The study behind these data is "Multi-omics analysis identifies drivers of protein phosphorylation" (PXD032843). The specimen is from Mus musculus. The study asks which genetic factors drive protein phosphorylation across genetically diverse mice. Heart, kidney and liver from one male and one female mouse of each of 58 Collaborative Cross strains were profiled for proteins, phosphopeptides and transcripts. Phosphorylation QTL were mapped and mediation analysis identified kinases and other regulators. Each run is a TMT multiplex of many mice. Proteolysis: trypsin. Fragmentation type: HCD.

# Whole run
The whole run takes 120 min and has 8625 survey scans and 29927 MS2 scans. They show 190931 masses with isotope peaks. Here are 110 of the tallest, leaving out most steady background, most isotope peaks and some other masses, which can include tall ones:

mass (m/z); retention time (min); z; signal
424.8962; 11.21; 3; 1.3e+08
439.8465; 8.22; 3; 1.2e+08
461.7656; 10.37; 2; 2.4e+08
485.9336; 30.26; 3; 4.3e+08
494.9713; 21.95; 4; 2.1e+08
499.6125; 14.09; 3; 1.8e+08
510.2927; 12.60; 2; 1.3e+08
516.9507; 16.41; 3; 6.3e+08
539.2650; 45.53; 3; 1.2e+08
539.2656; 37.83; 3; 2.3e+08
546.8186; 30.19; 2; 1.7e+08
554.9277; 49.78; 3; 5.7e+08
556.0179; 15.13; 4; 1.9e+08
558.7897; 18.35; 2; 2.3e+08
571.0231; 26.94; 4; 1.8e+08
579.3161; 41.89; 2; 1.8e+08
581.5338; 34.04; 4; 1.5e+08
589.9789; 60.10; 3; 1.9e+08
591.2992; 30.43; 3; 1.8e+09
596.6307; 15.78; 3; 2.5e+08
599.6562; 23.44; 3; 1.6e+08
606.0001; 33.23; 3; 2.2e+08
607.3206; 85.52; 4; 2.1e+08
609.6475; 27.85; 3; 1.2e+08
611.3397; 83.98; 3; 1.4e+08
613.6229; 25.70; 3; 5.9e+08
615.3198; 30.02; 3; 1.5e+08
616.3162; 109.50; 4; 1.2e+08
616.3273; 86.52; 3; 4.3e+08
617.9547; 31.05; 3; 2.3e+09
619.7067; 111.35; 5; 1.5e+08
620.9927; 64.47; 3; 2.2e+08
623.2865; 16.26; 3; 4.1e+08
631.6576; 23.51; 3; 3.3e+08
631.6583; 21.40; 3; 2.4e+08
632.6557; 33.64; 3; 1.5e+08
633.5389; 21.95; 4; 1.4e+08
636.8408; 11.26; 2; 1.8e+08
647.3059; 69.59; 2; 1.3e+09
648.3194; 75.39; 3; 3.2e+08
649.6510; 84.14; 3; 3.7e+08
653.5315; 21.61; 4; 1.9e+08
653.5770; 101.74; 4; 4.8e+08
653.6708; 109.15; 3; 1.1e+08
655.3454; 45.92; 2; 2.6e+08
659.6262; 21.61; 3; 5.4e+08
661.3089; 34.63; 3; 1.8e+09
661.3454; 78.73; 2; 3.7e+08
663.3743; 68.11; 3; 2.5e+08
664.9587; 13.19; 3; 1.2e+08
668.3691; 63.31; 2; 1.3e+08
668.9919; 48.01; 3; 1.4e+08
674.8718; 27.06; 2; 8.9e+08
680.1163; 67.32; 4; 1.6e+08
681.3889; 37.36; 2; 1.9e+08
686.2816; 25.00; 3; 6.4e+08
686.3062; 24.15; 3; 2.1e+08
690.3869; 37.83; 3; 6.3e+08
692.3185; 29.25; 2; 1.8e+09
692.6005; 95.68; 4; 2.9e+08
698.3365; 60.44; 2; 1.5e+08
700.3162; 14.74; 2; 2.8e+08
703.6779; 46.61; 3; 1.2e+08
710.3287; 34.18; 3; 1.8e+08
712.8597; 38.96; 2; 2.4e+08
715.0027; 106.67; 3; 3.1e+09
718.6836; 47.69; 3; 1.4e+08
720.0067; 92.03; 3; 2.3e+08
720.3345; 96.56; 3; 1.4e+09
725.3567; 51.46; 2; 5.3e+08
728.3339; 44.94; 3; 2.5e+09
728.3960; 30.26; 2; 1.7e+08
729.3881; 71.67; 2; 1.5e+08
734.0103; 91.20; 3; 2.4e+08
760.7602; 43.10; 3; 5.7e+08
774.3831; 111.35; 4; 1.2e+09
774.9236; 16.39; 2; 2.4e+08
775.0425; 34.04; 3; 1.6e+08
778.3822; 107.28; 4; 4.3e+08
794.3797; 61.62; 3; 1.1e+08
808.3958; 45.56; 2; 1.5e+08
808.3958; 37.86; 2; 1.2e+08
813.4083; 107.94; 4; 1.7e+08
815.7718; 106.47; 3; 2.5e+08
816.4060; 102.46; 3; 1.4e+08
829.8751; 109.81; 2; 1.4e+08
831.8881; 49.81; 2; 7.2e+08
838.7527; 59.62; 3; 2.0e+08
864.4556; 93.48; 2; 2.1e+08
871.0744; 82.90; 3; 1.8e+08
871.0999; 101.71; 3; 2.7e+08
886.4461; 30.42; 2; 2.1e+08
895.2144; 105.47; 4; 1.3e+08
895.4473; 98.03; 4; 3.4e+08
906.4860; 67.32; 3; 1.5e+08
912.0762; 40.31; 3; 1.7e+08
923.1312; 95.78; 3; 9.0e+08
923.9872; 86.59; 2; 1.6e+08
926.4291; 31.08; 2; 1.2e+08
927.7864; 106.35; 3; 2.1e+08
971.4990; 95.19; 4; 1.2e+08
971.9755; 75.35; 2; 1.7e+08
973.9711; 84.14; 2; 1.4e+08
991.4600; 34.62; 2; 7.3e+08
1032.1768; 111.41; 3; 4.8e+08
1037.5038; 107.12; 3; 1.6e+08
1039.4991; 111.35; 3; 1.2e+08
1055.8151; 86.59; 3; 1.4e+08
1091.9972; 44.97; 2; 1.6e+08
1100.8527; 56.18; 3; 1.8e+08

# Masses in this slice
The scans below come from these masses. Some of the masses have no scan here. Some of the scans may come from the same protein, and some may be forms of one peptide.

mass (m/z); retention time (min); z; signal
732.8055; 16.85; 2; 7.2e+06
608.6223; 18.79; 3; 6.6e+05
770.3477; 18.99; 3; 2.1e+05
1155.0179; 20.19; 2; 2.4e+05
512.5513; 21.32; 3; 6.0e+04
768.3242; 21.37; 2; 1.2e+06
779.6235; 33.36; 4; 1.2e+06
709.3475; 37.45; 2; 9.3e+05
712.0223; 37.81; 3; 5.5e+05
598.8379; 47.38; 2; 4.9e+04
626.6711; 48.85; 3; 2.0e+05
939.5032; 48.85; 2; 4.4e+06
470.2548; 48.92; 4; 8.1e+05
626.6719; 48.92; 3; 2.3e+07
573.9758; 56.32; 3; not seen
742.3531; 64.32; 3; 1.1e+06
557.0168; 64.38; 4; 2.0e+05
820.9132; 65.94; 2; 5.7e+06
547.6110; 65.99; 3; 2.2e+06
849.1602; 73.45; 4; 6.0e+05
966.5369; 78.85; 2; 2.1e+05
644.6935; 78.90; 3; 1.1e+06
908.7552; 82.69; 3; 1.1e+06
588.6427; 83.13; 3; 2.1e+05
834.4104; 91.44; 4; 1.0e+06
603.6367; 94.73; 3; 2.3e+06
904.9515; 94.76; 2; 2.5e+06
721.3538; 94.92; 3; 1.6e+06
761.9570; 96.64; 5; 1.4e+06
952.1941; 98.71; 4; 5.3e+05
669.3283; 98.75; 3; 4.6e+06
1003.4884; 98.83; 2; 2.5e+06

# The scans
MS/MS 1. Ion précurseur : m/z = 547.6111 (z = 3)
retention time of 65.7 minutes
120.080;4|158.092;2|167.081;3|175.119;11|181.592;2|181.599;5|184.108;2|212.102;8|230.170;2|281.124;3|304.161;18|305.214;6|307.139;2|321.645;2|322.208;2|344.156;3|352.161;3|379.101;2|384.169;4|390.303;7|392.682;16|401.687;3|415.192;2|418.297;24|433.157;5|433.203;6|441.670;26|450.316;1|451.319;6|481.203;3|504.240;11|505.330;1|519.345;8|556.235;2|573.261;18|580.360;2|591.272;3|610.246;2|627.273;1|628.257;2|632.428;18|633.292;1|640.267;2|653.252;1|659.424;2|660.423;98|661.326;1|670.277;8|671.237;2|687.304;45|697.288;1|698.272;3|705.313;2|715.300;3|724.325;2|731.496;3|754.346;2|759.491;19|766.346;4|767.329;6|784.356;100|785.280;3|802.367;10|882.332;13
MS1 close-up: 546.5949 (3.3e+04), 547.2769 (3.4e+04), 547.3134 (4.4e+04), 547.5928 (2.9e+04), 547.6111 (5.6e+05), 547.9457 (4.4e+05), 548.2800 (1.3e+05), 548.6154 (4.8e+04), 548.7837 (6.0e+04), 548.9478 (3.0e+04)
Peaks accounted for:
ion	m/z
y(1)	175.119
y(2)	304.161
y(3)	433.203
y(4)	504.240
y(5)	671.237
y(6)	785.280
y(7)	882.332
y(7)++	441.670
b(1)	418.297
b(3)	660.423
b(4)	759.491
y(1)-NH3	158.092
y(3)-H2O	415.192
y(5)-H3PO4	573.261
y(6)-H3PO4	687.304
y(6)-H3PO4++	344.156
y(7)-H3PO4	784.356
y(7)-H3PO4++	392.682
y(7)-NH3++	433.157
a(1)	390.303
a(2)	519.345
a(3)	632.428
a(4)	731.496
internal PN-CO	184.108
internal PN	212.102
internal PNS[Phospho]	379.101
tag ion	305.214
Hits:
1) [TMTpro]-LEIVPNS[Phospho]AEER - very strong
From: Alpha-S1-casein (CSN1S1, P02662, Bos taurus), a common contaminant

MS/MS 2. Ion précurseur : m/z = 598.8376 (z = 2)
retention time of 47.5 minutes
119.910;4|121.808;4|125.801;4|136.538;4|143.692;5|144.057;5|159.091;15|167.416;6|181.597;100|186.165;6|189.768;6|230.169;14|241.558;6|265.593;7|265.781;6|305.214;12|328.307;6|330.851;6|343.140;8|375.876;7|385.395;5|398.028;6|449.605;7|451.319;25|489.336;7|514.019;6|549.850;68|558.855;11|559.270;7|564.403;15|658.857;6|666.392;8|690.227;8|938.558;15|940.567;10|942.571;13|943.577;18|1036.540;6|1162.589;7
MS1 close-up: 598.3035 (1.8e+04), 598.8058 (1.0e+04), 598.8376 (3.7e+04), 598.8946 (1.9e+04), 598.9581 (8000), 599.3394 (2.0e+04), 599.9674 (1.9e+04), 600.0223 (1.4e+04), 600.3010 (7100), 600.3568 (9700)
Peaks accounted for: nothing assigned
Hits: unidentified

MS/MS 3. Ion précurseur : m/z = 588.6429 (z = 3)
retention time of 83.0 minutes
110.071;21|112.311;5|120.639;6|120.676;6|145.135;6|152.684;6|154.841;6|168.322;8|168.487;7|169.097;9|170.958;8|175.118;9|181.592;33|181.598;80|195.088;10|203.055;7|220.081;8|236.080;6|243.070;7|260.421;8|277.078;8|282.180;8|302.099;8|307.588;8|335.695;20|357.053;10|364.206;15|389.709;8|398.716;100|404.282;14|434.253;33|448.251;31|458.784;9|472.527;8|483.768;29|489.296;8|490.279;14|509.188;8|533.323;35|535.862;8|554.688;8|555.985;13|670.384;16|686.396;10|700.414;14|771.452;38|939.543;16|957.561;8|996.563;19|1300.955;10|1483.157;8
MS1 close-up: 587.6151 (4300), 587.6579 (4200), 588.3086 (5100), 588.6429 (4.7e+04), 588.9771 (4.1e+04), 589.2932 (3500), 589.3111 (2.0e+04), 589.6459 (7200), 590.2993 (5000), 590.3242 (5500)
Peaks accounted for:
ion	m/z
y(1)	175.118
y(4)	490.279
y(6)	700.414
y(7)	771.452
b(1)	404.282
b(2)	533.323
b(3)	670.384
b(3)++	335.695
b(4)++	364.206
y(9)-H3PO4	939.543
y(10)-H3PO4	996.563
b(5)-H3PO4++	398.716
b(6)-H3PO4++	448.251
b(7)-H3PO4++	483.768
precursor-H3PO4+++	555.985
internal PA	169.097
internal HG	195.088
internal ALP	282.180
Imm-H	110.071
Hits:
1) [TMTpro]-VEHGS[Phospho]VALPAIMR - very strong
From: Talin-1 (Tln1, P26039)

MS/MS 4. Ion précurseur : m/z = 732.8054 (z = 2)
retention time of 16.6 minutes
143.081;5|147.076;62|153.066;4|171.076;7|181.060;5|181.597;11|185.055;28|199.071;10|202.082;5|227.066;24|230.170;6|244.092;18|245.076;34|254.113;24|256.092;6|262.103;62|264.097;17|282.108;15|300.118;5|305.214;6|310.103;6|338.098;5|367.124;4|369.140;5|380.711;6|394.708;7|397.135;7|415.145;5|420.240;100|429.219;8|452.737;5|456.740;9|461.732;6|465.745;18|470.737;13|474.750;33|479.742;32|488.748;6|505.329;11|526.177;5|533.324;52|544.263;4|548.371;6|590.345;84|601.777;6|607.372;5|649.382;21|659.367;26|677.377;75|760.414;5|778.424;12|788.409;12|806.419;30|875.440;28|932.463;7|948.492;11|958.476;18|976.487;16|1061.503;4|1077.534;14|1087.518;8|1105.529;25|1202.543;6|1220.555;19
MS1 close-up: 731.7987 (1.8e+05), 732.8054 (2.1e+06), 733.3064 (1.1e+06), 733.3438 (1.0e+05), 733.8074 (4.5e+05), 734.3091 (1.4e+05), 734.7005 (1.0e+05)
Peaks accounted for:
ion	m/z
y(1)	147.076
y(2)	262.103
b(1)	420.240
b(2)	533.324
b(3)	590.345
b(4)	677.377
b(5)	806.419
y(2)-H2O	244.092
y(2)-NH3	245.076
b(4)-H2O	659.367
b(5)-H2O	788.409
b(6)-H3PO4	875.440
b(7)-H3PO4	976.487
b(8)-H3PO4	1105.529
b(9)-H3PO4	1220.555
a(2)	505.329
a(4)	649.382
a(5)	778.424
tag ion	305.214
Hits:
1) [TMTpro]-DIGSES[Phospho]TEDQ - strong
2) [TMTpro]-DIGSEST[Phospho]EDQ - very weak
Localization is not certain.
From: Alpha-S1-casein (CSN1S1, P02662, Bos taurus), a common contaminant

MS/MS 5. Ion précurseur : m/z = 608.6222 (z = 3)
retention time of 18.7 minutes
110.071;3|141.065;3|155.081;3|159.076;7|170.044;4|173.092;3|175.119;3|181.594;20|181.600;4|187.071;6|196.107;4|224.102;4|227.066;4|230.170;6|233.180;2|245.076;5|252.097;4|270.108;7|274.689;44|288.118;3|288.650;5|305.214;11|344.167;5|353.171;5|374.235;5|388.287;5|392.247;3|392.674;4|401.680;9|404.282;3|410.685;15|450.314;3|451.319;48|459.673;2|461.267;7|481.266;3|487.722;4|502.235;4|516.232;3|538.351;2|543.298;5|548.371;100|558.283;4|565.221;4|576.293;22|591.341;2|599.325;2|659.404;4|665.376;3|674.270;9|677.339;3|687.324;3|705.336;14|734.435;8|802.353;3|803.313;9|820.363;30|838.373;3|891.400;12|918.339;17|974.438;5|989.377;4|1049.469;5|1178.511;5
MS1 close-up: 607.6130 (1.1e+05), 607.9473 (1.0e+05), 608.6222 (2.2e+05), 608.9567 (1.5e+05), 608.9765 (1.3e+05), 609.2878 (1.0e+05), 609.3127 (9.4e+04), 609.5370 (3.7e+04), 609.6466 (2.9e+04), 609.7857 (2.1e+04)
Peaks accounted for:
ion	m/z
y(1)	451.319
y(2)	548.371
y(2)++	274.689
y(4)	734.435
b(1)	392.247
b(3)	674.270
b(4)	803.313
b(5)	918.339
b(6)	989.377
y(3)-H2O	659.404
b(2)-H3PO4	461.267
b(3)-H3PO4	576.293
b(4)-H3PO4	705.336
b(5)-H3PO4	820.363
b(6)-H3PO4	891.400
b(8)-H3PO4	1049.469
b(9)-H3PO4	1178.511
internal TG-H2O	141.065
internal AT-H2O	155.081
internal TG	159.076
internal AT	173.092
internal DA	187.071
internal DE-H2O	227.066
internal DE	245.076
internal DAT-H2O	270.108
internal DAT	288.118
tag ion	305.214
Hits:
1) [TMTpro]-SS[Phospho]DEDATGEPK[TMTpro] - moderate
2) [TMTpro]-S[Phospho]SDEDATGEPK[TMTpro] - very weak
Localization is not certain.
From: DNA-directed RNA polymerase III subunit RPC3 (Polr3c, Q9D483)

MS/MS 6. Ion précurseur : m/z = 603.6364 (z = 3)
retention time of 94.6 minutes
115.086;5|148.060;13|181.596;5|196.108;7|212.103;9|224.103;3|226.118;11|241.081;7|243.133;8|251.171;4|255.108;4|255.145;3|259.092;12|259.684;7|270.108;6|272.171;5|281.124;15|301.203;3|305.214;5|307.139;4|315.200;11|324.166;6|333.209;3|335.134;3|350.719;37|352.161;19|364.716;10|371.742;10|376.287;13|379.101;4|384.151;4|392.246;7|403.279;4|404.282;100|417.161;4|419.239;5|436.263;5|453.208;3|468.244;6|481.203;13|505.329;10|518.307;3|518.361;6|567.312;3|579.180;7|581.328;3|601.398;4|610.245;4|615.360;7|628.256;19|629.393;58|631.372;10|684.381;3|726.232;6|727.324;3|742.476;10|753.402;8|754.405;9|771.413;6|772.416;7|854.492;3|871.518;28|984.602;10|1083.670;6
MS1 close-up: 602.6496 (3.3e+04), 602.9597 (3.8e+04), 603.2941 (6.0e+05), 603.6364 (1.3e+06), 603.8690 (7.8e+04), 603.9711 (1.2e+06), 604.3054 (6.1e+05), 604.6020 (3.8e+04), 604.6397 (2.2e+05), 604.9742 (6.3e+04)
Peaks accounted for:
ion	m/z
y(1)	148.060
y(6)	726.232
b(1)	404.282
b(3)	629.393
b(4)	742.476
b(5)	871.518
b(6)	984.602
b(7)	1083.670
y(2)-H2O	259.092
y(4)-H3PO4	417.161
y(6)-H3PO4	628.256
y(7)-H3PO4	727.324
b(5)-NH3	854.492
a(1)	376.287
a(3)	601.398
internal PN	212.103
internal PQ	226.118
internal LE	243.133
internal PNS[Phospho]	379.101
internal PQLE	468.244
internal PNS[Phospho]AE	579.180
internal PQLEI	581.328
tag ion	305.214
Hits:
1) [TMTpro]-VPQLEIVPNS[Phospho]AEE - very strong
From: Alpha-S1-casein (CSN1S1, P02662, Bos taurus), a common contaminant

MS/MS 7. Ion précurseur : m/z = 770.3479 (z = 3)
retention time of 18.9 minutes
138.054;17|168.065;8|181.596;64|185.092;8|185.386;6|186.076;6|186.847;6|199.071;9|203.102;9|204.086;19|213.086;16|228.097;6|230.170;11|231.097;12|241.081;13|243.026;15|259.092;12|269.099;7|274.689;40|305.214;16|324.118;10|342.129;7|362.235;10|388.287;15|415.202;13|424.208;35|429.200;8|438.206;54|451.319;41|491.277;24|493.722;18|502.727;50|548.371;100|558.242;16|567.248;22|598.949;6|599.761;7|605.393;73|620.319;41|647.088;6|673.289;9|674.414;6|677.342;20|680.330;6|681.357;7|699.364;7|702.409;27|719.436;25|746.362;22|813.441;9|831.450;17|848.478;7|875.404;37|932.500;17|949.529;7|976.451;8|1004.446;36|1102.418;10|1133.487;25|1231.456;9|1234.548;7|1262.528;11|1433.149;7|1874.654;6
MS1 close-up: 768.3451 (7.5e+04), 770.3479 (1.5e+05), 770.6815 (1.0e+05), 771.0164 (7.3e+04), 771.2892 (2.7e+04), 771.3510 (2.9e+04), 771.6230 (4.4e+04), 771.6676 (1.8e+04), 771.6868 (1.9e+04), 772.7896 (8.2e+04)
Peaks accounted for:
ion	m/z
y(1)	451.319
y(2)	548.371
y(2)++	274.689
y(3)	605.393
y(4)	719.436
y(5)	848.478
y(6)	949.529
b(1)	362.235
b(2)	491.277
b(3)	620.319
b(4)	677.342
b(7)	1102.418
b(8)	1231.456
y(4)-NH3	702.409
y(5)-NH3	831.450
y(6)-NH3	932.500
b(5)-H3PO4	746.362
b(6)-H3PO4	875.404
b(7)-H3PO4	1004.446
b(8)-H3PO4	1133.487
b(9)-H3PO4	1262.528
internal ET-CO	203.102
internal ET-H2O	213.086
internal ET	231.097
internal EE-H2O	241.081
internal EE	259.092
tag ion	305.214
Hits:
1) [TMTpro]-GEEGS[Phospho]EEEETENGPK[TMTpro] - very strong
From: RNA polymerase-associated protein CTR9 homolog (Ctr9, Q62018)

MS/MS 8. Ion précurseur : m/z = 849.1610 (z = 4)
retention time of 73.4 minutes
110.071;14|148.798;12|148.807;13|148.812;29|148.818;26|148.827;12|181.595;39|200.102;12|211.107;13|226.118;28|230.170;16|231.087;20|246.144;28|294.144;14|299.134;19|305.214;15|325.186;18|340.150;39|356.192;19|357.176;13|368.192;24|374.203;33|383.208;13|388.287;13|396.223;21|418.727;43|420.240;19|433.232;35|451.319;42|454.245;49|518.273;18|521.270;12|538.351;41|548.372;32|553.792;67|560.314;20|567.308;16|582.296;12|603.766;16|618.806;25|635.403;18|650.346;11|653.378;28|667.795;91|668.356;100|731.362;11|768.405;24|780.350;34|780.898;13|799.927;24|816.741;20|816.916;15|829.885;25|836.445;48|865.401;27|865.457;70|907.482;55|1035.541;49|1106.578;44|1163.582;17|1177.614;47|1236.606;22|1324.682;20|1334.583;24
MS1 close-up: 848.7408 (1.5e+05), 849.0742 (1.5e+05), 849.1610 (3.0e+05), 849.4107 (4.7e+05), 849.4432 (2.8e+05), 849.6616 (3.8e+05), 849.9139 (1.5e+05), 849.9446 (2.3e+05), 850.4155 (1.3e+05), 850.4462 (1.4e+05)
Peaks accounted for:
ion	m/z
y(1)	451.319
y(2)	538.351
y(3)	653.378
y(4)	768.405
y(5)	865.457
y(5)++	433.232
y(8)	1163.582
y(8)++	582.296
b(7)++	603.766
b(8)	1334.583
b(8)++	667.795
b(10)++	780.350
b(11)++	829.885
b(12)++	865.401
b(2)-H3PO4	560.314
b(8)-H3PO4	1236.606
b(8)-H3PO4++	618.806
b(10)-H3PO4++	731.362
b(11)-H3PO4++	780.898
internal PSN	299.134
internal PQV	325.186
internal PQVA	396.223
Imm-H	110.071
tag ion	305.214
Hits:
1) [TMTpro]-WS[Phospho]PEHNAQPQVALSTEAPSNPDDSK[TMTpro] - very strong
From: Protein Shroom4 (Shroom4, Q1W617)

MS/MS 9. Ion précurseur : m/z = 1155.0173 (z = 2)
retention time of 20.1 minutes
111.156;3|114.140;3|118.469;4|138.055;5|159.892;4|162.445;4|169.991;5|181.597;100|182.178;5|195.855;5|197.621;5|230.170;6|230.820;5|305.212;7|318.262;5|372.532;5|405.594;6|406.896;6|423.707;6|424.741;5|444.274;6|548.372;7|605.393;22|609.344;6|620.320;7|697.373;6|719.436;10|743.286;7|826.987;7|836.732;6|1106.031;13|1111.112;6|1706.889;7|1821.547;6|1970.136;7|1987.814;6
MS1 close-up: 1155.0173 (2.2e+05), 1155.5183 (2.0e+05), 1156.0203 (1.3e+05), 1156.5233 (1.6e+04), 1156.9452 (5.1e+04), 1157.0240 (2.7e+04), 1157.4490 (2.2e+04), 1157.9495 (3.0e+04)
Same neutral mass as scan 7, at another charge. Shared peaks include scan 7's b(3), y(2), y(3) and y(4).
Peaks accounted for:
ion	m/z
y(2)	548.372
y(3)	605.393
y(4)	719.436
b(3)	620.320
precursor-H3PO4++	1106.031
tag ion	305.212
Hits:
1) [TMTpro]-GEEGS[Phospho]EEEETENGPK[TMTpro] - weak
2) [TMTpro]-GEEGSEEEET[Phospho]ENGPK[TMTpro] - very weak
Localization is not certain.
From: RNA polymerase-associated protein CTR9 homolog (Ctr9, Q62018)

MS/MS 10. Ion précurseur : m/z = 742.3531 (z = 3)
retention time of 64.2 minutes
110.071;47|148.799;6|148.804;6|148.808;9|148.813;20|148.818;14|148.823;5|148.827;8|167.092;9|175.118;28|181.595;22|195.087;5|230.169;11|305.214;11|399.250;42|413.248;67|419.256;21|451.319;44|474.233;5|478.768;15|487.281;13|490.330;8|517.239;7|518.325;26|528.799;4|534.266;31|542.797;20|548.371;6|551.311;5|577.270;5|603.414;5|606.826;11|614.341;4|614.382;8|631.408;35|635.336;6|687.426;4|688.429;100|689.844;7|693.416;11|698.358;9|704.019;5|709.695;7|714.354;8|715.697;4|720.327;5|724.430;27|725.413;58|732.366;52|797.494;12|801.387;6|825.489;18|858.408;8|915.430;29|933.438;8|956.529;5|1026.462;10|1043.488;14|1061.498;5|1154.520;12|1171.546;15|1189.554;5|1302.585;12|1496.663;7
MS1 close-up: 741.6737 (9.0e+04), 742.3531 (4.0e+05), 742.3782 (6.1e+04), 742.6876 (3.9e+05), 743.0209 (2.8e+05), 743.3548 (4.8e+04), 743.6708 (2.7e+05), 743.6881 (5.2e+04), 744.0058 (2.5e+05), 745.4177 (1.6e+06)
Peaks accounted for:
ion	m/z
y(1)	175.118
y(4)	534.266
y(6)	732.366
b(1)	419.256
b(2)	518.325
b(3)	631.408
b(4)	688.429
b(5)	825.489
b(5)++	413.248
b(6)	956.529
b(6)++	478.768
b(7)++	542.797
b(8)++	606.826
b(9)++	635.336
y(4)-NH3	517.239
y(6)-H2O	714.354
y(7)-H3PO4	801.387
y(8)-H3PO4	858.408
y(9)-H3PO4	915.430
y(10)-H3PO4	1043.488
y(11)-H3PO4	1171.546
y(12)-H3PO4	1302.585
y(13)-H3PO4++	720.327
y(14)-H3PO4	1496.663
b(3)-NH3	614.382
b(11)-H3PO4++	698.358
a(2)	490.330
a(3)	603.414
a(5)	797.494
precursor-H3PO4+++	709.695
internal GH-CO	167.092
internal GH	195.087
Imm-H	110.071
tag ion	305.214
Hits:
1) [TMTpro]-NVLGHMQQGGS[Phospho]PTPFDR - very strong
From: ATP-dependent 6-phosphofructokinase, muscle type (Pfkm, P47857)

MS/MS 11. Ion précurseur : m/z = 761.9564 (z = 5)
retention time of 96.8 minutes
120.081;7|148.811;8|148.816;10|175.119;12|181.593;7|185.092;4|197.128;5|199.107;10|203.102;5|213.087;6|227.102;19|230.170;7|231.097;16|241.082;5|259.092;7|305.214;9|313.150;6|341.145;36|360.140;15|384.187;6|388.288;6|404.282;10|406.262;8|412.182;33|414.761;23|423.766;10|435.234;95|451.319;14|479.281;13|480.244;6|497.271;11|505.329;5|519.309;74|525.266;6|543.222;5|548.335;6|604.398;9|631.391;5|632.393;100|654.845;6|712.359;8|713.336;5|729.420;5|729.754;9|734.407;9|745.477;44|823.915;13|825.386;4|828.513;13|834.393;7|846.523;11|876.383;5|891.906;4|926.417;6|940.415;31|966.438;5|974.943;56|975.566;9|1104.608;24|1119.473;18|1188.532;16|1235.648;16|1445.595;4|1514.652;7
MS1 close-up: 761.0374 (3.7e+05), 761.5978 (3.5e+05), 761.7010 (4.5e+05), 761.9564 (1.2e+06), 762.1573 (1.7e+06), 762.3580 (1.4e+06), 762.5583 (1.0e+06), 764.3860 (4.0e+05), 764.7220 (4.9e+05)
Peaks accounted for:
ion	m/z
y(1)	175.119
y(3)	435.234
y(7)	876.383
y(8)++	654.845
y(9)++	712.359
y(11)++	834.393
y(12)++	891.906
b(1)	404.282
b(2)	519.309
b(3)	632.393
b(4)	745.477
b(5)	846.523
b(6)	975.566
b(7)	1104.608
b(8)	1235.648
y(11)-H2O++	825.386
y(13)-H3PO4++	926.417
y(14)-H3PO4++	974.943
b(5)-H2O	828.513
a(3)	604.398
internal DP-CO	185.092
internal PE-CO	199.107
internal TE-CO	203.102
internal DP	213.087
internal PE	227.102
internal TE	231.097
internal EE-H2O	241.082
internal EE	259.092
internal PEN	341.145
internal TEE	360.140
internal PENA	412.182
internal PENAL	525.266
internal DK[TMTpro]	548.335
tag ion	305.214
Hits:
1) [TMTpro]-VDIITEEMPENALPS[Phospho]DEDDK[TMTpro]DPNDPYR - very strong
From: AP-3 complex subunit delta-1 (Ap3d1, O54774)

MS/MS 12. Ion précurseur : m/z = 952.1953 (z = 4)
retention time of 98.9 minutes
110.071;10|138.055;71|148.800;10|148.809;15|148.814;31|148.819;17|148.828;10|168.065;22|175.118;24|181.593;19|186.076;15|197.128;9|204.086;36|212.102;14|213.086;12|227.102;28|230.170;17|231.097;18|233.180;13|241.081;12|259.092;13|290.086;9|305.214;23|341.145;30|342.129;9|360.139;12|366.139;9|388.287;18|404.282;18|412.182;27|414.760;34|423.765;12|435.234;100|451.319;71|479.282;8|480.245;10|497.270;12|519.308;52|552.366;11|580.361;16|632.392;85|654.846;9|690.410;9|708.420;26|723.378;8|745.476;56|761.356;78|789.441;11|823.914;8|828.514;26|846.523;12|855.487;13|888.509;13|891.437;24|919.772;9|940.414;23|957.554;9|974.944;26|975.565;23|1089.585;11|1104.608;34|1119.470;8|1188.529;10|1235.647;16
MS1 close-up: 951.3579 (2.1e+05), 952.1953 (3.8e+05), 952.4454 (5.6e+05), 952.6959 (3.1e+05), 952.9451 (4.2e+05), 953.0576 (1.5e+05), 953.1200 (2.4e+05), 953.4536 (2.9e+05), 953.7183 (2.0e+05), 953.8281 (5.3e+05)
Same neutral mass as scan 11, at another charge, but 2 min later. The peaks in common include that scan's b(4), b(5), b(6), b(7), b(8), y(1), y(3) and y(8)++.
Peaks accounted for:
ion	m/z
y(1)	175.118
y(3)	435.234
y(6)	761.356
y(8)++	654.846
b(1)	404.282
b(2)	519.308
b(3)	632.392
b(4)	745.476
b(5)	846.523
b(6)	975.565
b(7)	1104.608
b(8)	1235.647
y(14)-H3PO4++	974.944
b(5)-H2O	828.514
b(6)-H2O	957.554
internal PN	212.102
internal DP	213.086
internal PE	227.102
internal TE	231.097
internal EE-H2O	241.081
internal EE	259.092
internal PEN	341.145
internal TEE-H2O	342.129
internal TEE	360.139
internal PENA	412.182
tag ion	305.214
Hits:
1) [TMTpro]-VDIITEEMPENALPS[Phospho]DEDDK[TMTpro]DPNDPYR - very strong
From: AP-3 complex subunit delta-1 (Ap3d1, O54774)

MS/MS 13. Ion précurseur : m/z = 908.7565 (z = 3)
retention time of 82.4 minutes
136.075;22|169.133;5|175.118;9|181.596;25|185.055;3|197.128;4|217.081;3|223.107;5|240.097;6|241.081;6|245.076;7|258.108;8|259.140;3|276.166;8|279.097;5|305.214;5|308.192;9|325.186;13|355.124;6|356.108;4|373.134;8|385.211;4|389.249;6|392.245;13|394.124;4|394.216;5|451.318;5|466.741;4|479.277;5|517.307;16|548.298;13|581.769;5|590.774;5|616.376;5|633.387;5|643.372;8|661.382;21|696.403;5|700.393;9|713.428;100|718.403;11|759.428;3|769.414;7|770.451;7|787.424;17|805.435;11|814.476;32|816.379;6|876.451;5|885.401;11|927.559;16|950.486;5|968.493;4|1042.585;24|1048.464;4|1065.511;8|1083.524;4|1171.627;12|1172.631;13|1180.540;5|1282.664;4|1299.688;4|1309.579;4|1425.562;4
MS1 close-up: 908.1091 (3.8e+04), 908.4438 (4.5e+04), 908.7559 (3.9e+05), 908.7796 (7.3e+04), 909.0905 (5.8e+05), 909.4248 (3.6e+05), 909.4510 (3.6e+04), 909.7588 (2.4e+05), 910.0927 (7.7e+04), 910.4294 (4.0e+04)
Peaks accounted for:
ion	m/z
y(1)	175.118
y(2)	276.166
y(3)	389.249
y(4)	517.307
y(5)	616.376
y(6)	713.428
y(7)	814.476
y(8)	927.559
y(9)	1042.585
y(10)	1171.627
y(11)	1299.688
b(1)	392.245
b(2)	479.277
b(5)	816.379
b(10)	1425.562
y(2)-NH3	259.140
y(6)-NH3	696.403
y(11)-NH3	1282.664
b(3)-H3PO4	548.298
b(4)-H3PO4	661.382
b(5)-H3PO4	718.403
b(6)-H3PO4	805.435
b(6)-H2O	885.401
b(7)-H3PO4	968.493
b(7)-H2O	1048.464
b(8)-H3PO4	1083.524
internal PV-CO	169.133
internal PV	197.128
internal DE-CO	217.081
internal EQ-H2O	240.097
internal DE	245.076
internal EQ	258.108
internal YD	279.097
internal PVQ	325.186
internal DEQ-H2O	355.124
internal DEQ	373.134
internal YDD	394.124
Imm-Y	136.075
tag ion	305.214
y(10) M+1	1172.631
Hits:
1) [TMTpro]-SSS[Phospho]LGSYDDEQEDLTPVQLTR - very strong
From: Protein FAM13A (Fam13a, Q8BGI4)

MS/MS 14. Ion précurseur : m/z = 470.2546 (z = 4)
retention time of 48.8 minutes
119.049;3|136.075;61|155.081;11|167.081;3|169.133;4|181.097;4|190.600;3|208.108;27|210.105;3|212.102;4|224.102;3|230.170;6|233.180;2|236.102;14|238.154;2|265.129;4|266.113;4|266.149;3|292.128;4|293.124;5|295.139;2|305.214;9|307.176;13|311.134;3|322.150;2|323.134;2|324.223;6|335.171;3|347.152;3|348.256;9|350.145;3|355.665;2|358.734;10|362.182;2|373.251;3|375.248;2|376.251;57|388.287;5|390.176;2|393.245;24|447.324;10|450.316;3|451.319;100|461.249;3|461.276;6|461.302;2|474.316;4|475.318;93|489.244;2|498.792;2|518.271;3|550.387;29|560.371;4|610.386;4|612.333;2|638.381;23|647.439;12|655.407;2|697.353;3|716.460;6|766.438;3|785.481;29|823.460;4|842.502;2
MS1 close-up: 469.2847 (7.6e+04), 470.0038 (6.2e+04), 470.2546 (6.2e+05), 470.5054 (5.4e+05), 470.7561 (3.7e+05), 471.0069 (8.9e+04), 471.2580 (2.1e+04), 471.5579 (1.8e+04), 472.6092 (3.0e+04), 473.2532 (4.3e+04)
Peaks accounted for:
ion	m/z
y(1)	451.319
y(2)	550.387
y(3)	647.439
y(3)++	324.223
b(1)	376.251
b(2)	475.318
b(3)	638.381
b(4)	766.438
b(5)	823.460
y(4)-H3PO4	716.460
y(4)-H3PO4++	358.734
a(1)	348.256
a(2)	447.324
a(3)	610.386
internal GP	155.081
internal GPG	212.102
internal YQ	292.128
Imm-Y	136.075
tag ion	305.214
Hits:
1) [TMTpro]-AVYQGPGSS[Phospho]PVK[TMTpro] - very strong
From: Catechol O-methyltransferase (Comt, O88587)

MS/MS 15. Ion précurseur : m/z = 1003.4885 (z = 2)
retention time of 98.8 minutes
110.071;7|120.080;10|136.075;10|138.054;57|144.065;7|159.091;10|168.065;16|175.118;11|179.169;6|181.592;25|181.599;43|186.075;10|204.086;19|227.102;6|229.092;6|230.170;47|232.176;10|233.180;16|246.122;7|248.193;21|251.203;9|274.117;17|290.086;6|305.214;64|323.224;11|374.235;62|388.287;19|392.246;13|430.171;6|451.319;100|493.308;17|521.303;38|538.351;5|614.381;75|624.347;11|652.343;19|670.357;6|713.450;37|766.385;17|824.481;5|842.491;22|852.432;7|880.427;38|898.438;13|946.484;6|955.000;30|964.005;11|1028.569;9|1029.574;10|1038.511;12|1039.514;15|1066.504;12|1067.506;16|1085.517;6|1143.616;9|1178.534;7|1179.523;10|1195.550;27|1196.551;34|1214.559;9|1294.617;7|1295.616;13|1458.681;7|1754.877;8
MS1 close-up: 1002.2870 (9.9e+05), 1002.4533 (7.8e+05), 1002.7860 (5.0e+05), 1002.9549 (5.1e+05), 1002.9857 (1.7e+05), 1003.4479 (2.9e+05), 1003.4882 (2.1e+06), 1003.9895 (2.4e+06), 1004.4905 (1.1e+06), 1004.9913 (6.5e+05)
Peaks accounted for:
ion	m/z
y(1)	451.319
y(2)	614.381
y(3)	713.450
y(4)	842.491
y(5)	1028.569
y(4)-H2O	824.481
b(2)-H3PO4	521.303
b(3)-H3PO4	652.343
b(4)-H3PO4	766.385
b(5)-H3PO4	880.427
b(6)-H3PO4	1066.504
b(7)-H3PO4	1195.550
b(8)-H3PO4	1294.617
internal NWE	430.171
Imm-F	120.080
Imm-Y	136.075
Imm-W	159.091
tag ion	305.214
y(5) M+1	1029.574
b(7)-H3PO4 M+1	1196.551
Hits:
1) [TMTpro]-S[Phospho]FMNNWEVYK[TMTpro] - very strong
From: ATP-dependent 6-phosphofructokinase, muscle type (Pfkm, P47857)

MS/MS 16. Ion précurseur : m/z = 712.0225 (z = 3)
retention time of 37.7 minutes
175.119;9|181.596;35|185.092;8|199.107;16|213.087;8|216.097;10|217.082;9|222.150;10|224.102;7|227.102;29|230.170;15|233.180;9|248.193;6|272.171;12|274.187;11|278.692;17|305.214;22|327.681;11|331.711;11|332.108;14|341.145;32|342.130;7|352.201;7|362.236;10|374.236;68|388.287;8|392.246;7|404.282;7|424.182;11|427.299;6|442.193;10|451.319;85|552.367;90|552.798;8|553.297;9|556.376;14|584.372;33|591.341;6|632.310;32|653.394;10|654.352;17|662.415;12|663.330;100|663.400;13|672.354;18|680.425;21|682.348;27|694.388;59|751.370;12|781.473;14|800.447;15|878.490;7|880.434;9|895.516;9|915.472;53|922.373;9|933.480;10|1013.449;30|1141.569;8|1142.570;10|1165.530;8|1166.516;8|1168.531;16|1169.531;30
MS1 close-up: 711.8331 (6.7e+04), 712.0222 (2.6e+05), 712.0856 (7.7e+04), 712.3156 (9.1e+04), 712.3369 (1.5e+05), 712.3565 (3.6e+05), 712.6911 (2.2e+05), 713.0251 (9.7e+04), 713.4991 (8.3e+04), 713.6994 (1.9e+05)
Peaks accounted for:
ion	m/z
y(1)	451.319
y(2)	552.367
y(3)	680.425
y(4)	781.473
y(5)	895.516
b(3)	682.348
b(6)	1013.449
y(3)-H2O	662.415
y(3)-NH3	663.400
y(3)-H2O++	331.711
y(5)-NH3	878.490
y(7)-NH3++	552.798
b(3)-H3PO4	584.372
b(4)-H2O	751.370
b(5)-H3PO4	800.447
b(6)-H3PO4	915.472
b(8)-H3PO4	1141.569
a(3)	654.352
internal SED	332.108
internal PEN	341.145
internal EDP	342.130
internal PENT	442.193
tag ion	305.214
y(7)-NH3++ M+1	553.297
b(8)-H3PO4 M+1	1142.570
Hits:
1) [TMTpro]-S[Phospho]PISEDPENTQTK[TMTpro] - very strong
From: CAP-GLY domain containing linker protein 1 (Clip1, F8WIA1)

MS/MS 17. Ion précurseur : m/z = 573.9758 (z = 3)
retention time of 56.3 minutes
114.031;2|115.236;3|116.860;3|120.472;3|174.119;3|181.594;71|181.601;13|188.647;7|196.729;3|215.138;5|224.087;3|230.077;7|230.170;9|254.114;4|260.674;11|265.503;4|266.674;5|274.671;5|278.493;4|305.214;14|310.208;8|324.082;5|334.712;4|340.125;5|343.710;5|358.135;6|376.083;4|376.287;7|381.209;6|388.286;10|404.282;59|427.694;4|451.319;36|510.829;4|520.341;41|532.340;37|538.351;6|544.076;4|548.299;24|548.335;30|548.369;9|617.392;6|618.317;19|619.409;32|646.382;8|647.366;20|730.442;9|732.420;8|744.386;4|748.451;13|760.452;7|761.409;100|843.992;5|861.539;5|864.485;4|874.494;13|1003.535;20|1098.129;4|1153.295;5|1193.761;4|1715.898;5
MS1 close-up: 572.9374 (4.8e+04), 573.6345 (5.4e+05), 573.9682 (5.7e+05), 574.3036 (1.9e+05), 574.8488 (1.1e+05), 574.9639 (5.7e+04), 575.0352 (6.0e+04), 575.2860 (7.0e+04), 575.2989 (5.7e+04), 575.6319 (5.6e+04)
Peaks accounted for:
ion	m/z
y(1)	451.319
y(2)	618.317
b(1)	404.282
b(2)	532.340
b(3)	646.382
b(4)	761.409
b(5)	874.494
b(6)	1003.535
y(2)-H3PO4	520.341
y(2)-H3PO4++	260.674
y(3)-H3PO4	619.409
y(3)-H3PO4++	310.208
y(4)-H3PO4	748.451
y(5)-H3PO4	861.539
b(4)-NH3	744.386
a(1)	376.287
internal ND	230.077
internal QND	358.135
tag ion	305.214
Hits:
1) [TMTpro]-VQNDLEVS[Phospho]K[TMTpro] - very strong
From: P2Y purinoceptor 14 (P2ry14, Q9ESG6)

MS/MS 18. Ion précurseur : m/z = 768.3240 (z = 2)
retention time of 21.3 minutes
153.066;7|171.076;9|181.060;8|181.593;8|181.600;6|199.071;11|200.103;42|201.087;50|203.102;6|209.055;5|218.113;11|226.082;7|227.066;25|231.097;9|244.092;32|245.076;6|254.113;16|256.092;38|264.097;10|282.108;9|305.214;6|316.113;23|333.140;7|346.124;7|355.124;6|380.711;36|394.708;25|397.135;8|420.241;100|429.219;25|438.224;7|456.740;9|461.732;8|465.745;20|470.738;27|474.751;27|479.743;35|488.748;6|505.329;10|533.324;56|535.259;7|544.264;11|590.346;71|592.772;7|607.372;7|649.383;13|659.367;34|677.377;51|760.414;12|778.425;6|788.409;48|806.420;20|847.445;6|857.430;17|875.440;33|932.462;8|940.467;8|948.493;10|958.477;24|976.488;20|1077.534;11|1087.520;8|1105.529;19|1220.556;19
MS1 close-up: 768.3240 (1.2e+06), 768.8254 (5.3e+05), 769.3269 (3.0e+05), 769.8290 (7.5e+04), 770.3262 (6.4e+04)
Compared with scan 4, this peptide measures about 71.04 Da heavier. Recurring here: scan 4's b(1), b(2), b(3), b(4) and b(5). Moved by the same mass: scan 4's y(1) to 218.113 (y(2) here), y(2) to 333.140 (y(3) here).
Peaks accounted for:
ion	m/z
y(2)	218.113
y(3)	333.140
b(1)	420.241
b(2)	533.324
b(3)	590.346
b(4)	677.377
b(5)	806.420
y(2)-H2O	200.103
y(2)-NH3	201.087
y(3)-NH3	316.113
b(4)-H2O	659.367
b(5)-H2O	788.409
b(6)-H3PO4	875.440
b(7)-H3PO4	976.488
b(8)-H3PO4	1105.529
b(9)-H3PO4	1220.556
a(2)	505.329
a(4)	649.383
a(5)	778.425
internal TE-CO	203.102
internal ED-H2O	227.066
internal TE	231.097
internal DQ	244.092
internal ED	245.076
internal TED	346.124
tag ion	305.214
Hits:
1) [TMTpro]-DIGSES[Phospho]TEDQA - strong
From: Alpha-S1-casein (CSN1S1, P02662, Bos taurus), a common contaminant

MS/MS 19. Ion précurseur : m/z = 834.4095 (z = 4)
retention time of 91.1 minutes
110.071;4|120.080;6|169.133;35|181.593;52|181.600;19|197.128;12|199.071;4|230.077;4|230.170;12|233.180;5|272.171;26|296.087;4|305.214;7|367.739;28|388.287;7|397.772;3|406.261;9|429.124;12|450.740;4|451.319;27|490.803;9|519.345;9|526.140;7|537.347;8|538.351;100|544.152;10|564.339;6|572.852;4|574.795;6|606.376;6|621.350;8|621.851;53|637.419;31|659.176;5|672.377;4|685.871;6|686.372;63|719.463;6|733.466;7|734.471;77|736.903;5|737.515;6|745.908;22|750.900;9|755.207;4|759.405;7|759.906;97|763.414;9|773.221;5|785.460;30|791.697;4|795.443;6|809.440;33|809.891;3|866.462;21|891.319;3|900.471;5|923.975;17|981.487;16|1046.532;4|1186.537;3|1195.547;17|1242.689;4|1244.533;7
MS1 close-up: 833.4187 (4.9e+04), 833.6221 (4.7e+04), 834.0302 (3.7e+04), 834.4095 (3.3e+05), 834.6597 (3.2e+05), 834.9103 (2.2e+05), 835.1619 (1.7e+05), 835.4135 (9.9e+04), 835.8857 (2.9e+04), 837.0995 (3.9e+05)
Peaks accounted for:
ion	m/z
y(1)	451.319
y(2)	538.351
y(3)	637.419
y(4)	734.471
y(4)++	367.739
b(1)	737.515
b(2)++	397.772
b(4)++	490.803
b(5)++	564.339
b(6)	1242.689
b(6)++	621.851
b(7)++	686.372
b(8)++	759.906
b(9)++	809.440
b(10)++	866.462
b(11)++	923.975
b(12)++	981.487
b(16)++	1244.533
b(8)-H2O++	750.900
b(16)-H3PO4++	1195.547
internal PV-CO	169.133
internal PV	197.128
internal ND	230.077
Imm-F	120.080
tag ion	305.214
Hits:
1) [TMTpro]-K[TMTpro]GGEFDEFVNDDT[Phospho]DDDLPVSK[TMTpro] - very strong
From: RNA polymerase-associated protein CTR9 homolog (Ctr9, Q62018)

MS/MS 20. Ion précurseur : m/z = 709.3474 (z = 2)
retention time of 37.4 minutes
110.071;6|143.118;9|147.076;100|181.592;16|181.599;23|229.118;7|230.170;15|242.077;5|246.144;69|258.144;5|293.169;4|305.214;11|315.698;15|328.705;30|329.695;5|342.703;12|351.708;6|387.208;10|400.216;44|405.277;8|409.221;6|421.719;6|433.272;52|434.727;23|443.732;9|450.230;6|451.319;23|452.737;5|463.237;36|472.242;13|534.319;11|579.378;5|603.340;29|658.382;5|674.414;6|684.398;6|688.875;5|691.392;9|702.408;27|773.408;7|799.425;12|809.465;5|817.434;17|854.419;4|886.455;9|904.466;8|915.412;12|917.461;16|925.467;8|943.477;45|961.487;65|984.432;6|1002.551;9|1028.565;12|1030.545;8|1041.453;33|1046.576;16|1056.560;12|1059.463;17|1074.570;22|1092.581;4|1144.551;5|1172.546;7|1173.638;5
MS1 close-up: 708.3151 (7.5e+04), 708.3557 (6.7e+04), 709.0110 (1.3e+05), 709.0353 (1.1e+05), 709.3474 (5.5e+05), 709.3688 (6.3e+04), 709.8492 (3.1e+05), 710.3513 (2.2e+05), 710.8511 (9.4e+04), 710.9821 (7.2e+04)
Peaks accounted for:
ion	m/z
y(1)	147.076
y(2)	246.144
b(1)	433.272
b(2)	534.319
b(5)	915.412
b(7)	1059.463
b(8)	1172.546
y(2)-NH3	229.118
b(3)-H3PO4	603.340
b(4)-H3PO4	702.408
b(5)-H3PO4	817.434
b(6)-H3PO4	904.466
b(6)-H2O	984.432
b(7)-H3PO4	961.487
b(7)-H2O	1041.453
b(8)-H3PO4	1074.570
b(9)-H3PO4	1173.638
a(1)	405.277
a(8)	1144.551
internal SGI	258.144
tag ion	305.214
Hits:
1) [TMTpro]-QTS[Phospho]VDSGIVQ - very strong
From: Dedicator of cytokinesis protein 1 (Dock1, Q8BUR4)

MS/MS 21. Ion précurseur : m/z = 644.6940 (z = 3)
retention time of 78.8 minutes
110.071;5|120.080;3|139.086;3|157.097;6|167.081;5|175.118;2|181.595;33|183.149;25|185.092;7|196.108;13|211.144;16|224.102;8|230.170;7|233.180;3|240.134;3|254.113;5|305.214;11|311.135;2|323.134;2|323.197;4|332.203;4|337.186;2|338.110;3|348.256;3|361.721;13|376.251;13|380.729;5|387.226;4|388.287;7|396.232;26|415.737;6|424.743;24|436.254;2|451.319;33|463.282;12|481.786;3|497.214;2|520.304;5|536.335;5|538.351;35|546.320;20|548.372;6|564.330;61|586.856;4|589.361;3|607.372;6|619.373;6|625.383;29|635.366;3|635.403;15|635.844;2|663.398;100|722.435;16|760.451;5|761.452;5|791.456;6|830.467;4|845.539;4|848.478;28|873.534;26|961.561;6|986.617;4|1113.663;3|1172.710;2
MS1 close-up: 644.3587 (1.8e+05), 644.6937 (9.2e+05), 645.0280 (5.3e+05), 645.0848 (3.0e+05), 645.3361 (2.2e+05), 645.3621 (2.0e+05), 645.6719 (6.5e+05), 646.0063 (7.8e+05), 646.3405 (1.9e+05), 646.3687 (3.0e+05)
Peaks accounted for:
ion	m/z
y(1)	451.319
y(2)	538.351
y(3)	625.383
y(4)	722.435
y(4)++	361.721
b(1)	376.251
b(2)	463.282
b(3)	564.330
b(4)	663.398
b(5)	760.451
b(6)	873.534
b(7)	986.617
y(3)-H2O	607.372
y(5)-H3PO4	791.456
y(5)-H3PO4++	396.232
y(6)-H3PO4	848.478
y(6)-H3PO4++	424.743
y(7)-H3PO4	961.561
b(3)-H2O	546.320
a(1)	348.256
a(3)	536.335
a(4)	635.403
a(6)	845.539
internal PS-CO	157.097
internal PS-H2O	167.081
internal PI-CO	183.149
internal PS	185.092
internal PI	211.144
internal IGS[Phospho]	338.110
tag ion	305.214
Hits:
1) [TMTpro]-ASTVPIIGS[Phospho]PSSK[TMTpro] - very strong
From: Protein FAM13A (Fam13a, Q8BGI4)

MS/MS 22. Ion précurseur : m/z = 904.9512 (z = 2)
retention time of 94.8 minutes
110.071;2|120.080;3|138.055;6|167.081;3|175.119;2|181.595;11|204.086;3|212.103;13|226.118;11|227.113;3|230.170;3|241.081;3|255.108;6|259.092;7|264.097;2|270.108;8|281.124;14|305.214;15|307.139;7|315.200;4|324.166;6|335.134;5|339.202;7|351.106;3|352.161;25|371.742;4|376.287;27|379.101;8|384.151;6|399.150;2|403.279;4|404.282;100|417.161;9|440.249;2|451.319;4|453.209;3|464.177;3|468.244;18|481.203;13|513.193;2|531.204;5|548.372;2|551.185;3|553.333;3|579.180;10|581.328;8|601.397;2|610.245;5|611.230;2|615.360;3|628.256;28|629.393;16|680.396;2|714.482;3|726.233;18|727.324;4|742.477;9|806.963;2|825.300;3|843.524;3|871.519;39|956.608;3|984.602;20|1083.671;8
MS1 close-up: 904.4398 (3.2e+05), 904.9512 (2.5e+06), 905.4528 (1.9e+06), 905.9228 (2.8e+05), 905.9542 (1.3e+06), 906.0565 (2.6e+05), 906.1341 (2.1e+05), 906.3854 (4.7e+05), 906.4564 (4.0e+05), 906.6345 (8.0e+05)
The same neutral mass as scan 6, at another charge and at about the same time. Recurring here: scan 6's b(1), b(3), b(4), b(5), b(6), b(7) and y(6).
Peaks accounted for:
ion	m/z
y(6)	726.233
y(7)	825.300
b(1)	404.282
b(3)	629.393
b(4)	742.477
b(5)	871.519
b(6)	984.602
b(7)	1083.671
y(2)-H2O	259.092
y(4)-H3PO4	417.161
y(5)-H3PO4	531.204
y(6)-H3PO4	628.256
y(7)-H3PO4	727.324
a(1)	376.287
a(3)	601.397
a(4)	714.482
a(5)	843.524
a(6)	956.608
internal PN	212.103
internal PQ	226.118
internal PQL	339.202
internal PNS[Phospho]	379.101
internal PQLE	468.244
internal PNS[Phospho]AE	579.180
internal PQLEI	581.328
internal PQLEIV	680.396
tag ion	305.214
Hits:
1) [TMTpro]-VPQLEIVPNS[Phospho]AEE - very strong
From: Alpha-S1-casein (CSN1S1, P02662, Bos taurus), a common contaminant

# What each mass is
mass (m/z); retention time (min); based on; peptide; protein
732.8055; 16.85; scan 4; [TMTpro]-DIGSES[Phospho]TEDQ (site uncertain); CSN1S1 of Bos taurus, a contaminant
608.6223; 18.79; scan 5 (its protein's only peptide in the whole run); [TMTpro]-SS[Phospho]DEDATGEPK[TMTpro] (site uncertain); Polr3c (rests on one peptide)
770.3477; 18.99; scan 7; [TMTpro]-GEEGS[Phospho]EEEETENGPK[TMTpro]; Ctr9
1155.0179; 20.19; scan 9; [TMTpro]-GEEGS[Phospho]EEEETENGPK[TMTpro] (site uncertain); Ctr9
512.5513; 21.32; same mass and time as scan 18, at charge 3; [TMTpro]-DIGSES[Phospho]TEDQA; CSN1S1 of Bos taurus, a contaminant
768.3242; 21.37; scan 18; [TMTpro]-DIGSES[Phospho]TEDQA; CSN1S1 of Bos taurus, a contaminant
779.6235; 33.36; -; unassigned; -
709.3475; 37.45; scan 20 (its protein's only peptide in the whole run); [TMTpro]-QTS[Phospho]VDSGIVQ; Dock1 (rests on one peptide)
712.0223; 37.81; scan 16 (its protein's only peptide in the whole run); [TMTpro]-S[Phospho]PISEDPENTQTK[TMTpro]; Clip1 (rests on one peptide)
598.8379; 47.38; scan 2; unassigned; -
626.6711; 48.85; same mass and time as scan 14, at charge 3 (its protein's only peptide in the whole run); [TMTpro]-AVYQGPGSS[Phospho]PVK[TMTpro]; Comt (rests on one peptide)
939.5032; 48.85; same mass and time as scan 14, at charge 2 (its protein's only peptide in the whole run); [TMTpro]-AVYQGPGSS[Phospho]PVK[TMTpro]; Comt (rests on one peptide)
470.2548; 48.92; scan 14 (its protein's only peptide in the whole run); [TMTpro]-AVYQGPGSS[Phospho]PVK[TMTpro]; Comt (rests on one peptide)
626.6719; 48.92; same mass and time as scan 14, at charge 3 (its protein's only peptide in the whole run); [TMTpro]-AVYQGPGSS[Phospho]PVK[TMTpro]; Comt (rests on one peptide)
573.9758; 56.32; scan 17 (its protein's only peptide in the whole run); [TMTpro]-VQNDLEVS[Phospho]K[TMTpro]; P2ry14 (rests on one peptide)
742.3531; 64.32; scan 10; [TMTpro]-NVLGHMQQGGS[Phospho]PTPFDR; Pfkm
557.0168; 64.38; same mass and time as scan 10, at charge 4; [TMTpro]-NVLGHMQQGGS[Phospho]PTPFDR; Pfkm
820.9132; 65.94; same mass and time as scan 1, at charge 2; [TMTpro]-LEIVPNS[Phospho]AEER; CSN1S1 of Bos taurus, a contaminant
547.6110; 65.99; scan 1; [TMTpro]-LEIVPNS[Phospho]AEER; CSN1S1 of Bos taurus, a contaminant
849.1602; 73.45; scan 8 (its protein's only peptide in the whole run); [TMTpro]-WS[Phospho]PEHNAQPQVALSTEAPSNPDDSK[TMTpro]; Shroom4 (rests on one peptide)
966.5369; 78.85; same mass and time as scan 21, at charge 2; [TMTpro]-ASTVPIIGS[Phospho]PSSK[TMTpro]; Fam13a
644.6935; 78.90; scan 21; [TMTpro]-ASTVPIIGS[Phospho]PSSK[TMTpro]; Fam13a
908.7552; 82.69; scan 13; [TMTpro]-SSS[Phospho]LGSYDDEQEDLTPVQLTR; Fam13a
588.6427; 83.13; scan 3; [TMTpro]-VEHGS[Phospho]VALPAIMR; Tln1
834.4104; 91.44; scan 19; [TMTpro]-K[TMTpro]GGEFDEFVNDDT[Phospho]DDDLPVSK[TMTpro]; Ctr9
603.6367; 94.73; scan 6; [TMTpro]-VPQLEIVPNS[Phospho]AEE; CSN1S1 of Bos taurus, a contaminant
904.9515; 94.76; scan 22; [TMTpro]-VPQLEIVPNS[Phospho]AEE; CSN1S1 of Bos taurus, a contaminant
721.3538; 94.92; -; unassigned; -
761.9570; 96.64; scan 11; [TMTpro]-VDIITEEMPENALPS[Phospho]DEDDK[TMTpro]DPNDPYR; Ap3d1
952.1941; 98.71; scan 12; [TMTpro]-VDIITEEMPENALPS[Phospho]DEDDK[TMTpro]DPNDPYR; Ap3d1
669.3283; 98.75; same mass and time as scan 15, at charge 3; [TMTpro]-S[Phospho]FMNNWEVYK[TMTpro]; Pfkm
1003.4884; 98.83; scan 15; [TMTpro]-S[Phospho]FMNNWEVYK[TMTpro]; Pfkm

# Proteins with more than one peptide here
- Scans 1, 4, 6, 18 and 22: 4 peptides of Alpha-S1-casein (CSN1S1, P02662, Bos taurus), a common contaminant. These scans cover residues 58-68 and 121-134 of its 214 residues.
- Scans 7, 9 and 19: 2 peptides of RNA polymerase-associated protein CTR9 homolog (Ctr9, Q62018). These scans cover residues 913-933 and 966-980 of its 1173 residues.
- Scans 10 and 15: 2 peptides of ATP-dependent 6-phosphofructokinase, muscle type (Pfkm, P47857). These scans cover residues 377-386 and 657-673 of its 780 residues.
- Scans 13 and 21: 2 peptides of Protein FAM13A (Fam13a, Q8BGI4). These scans cover residues 320-340 and 518-530 of its 693 residues.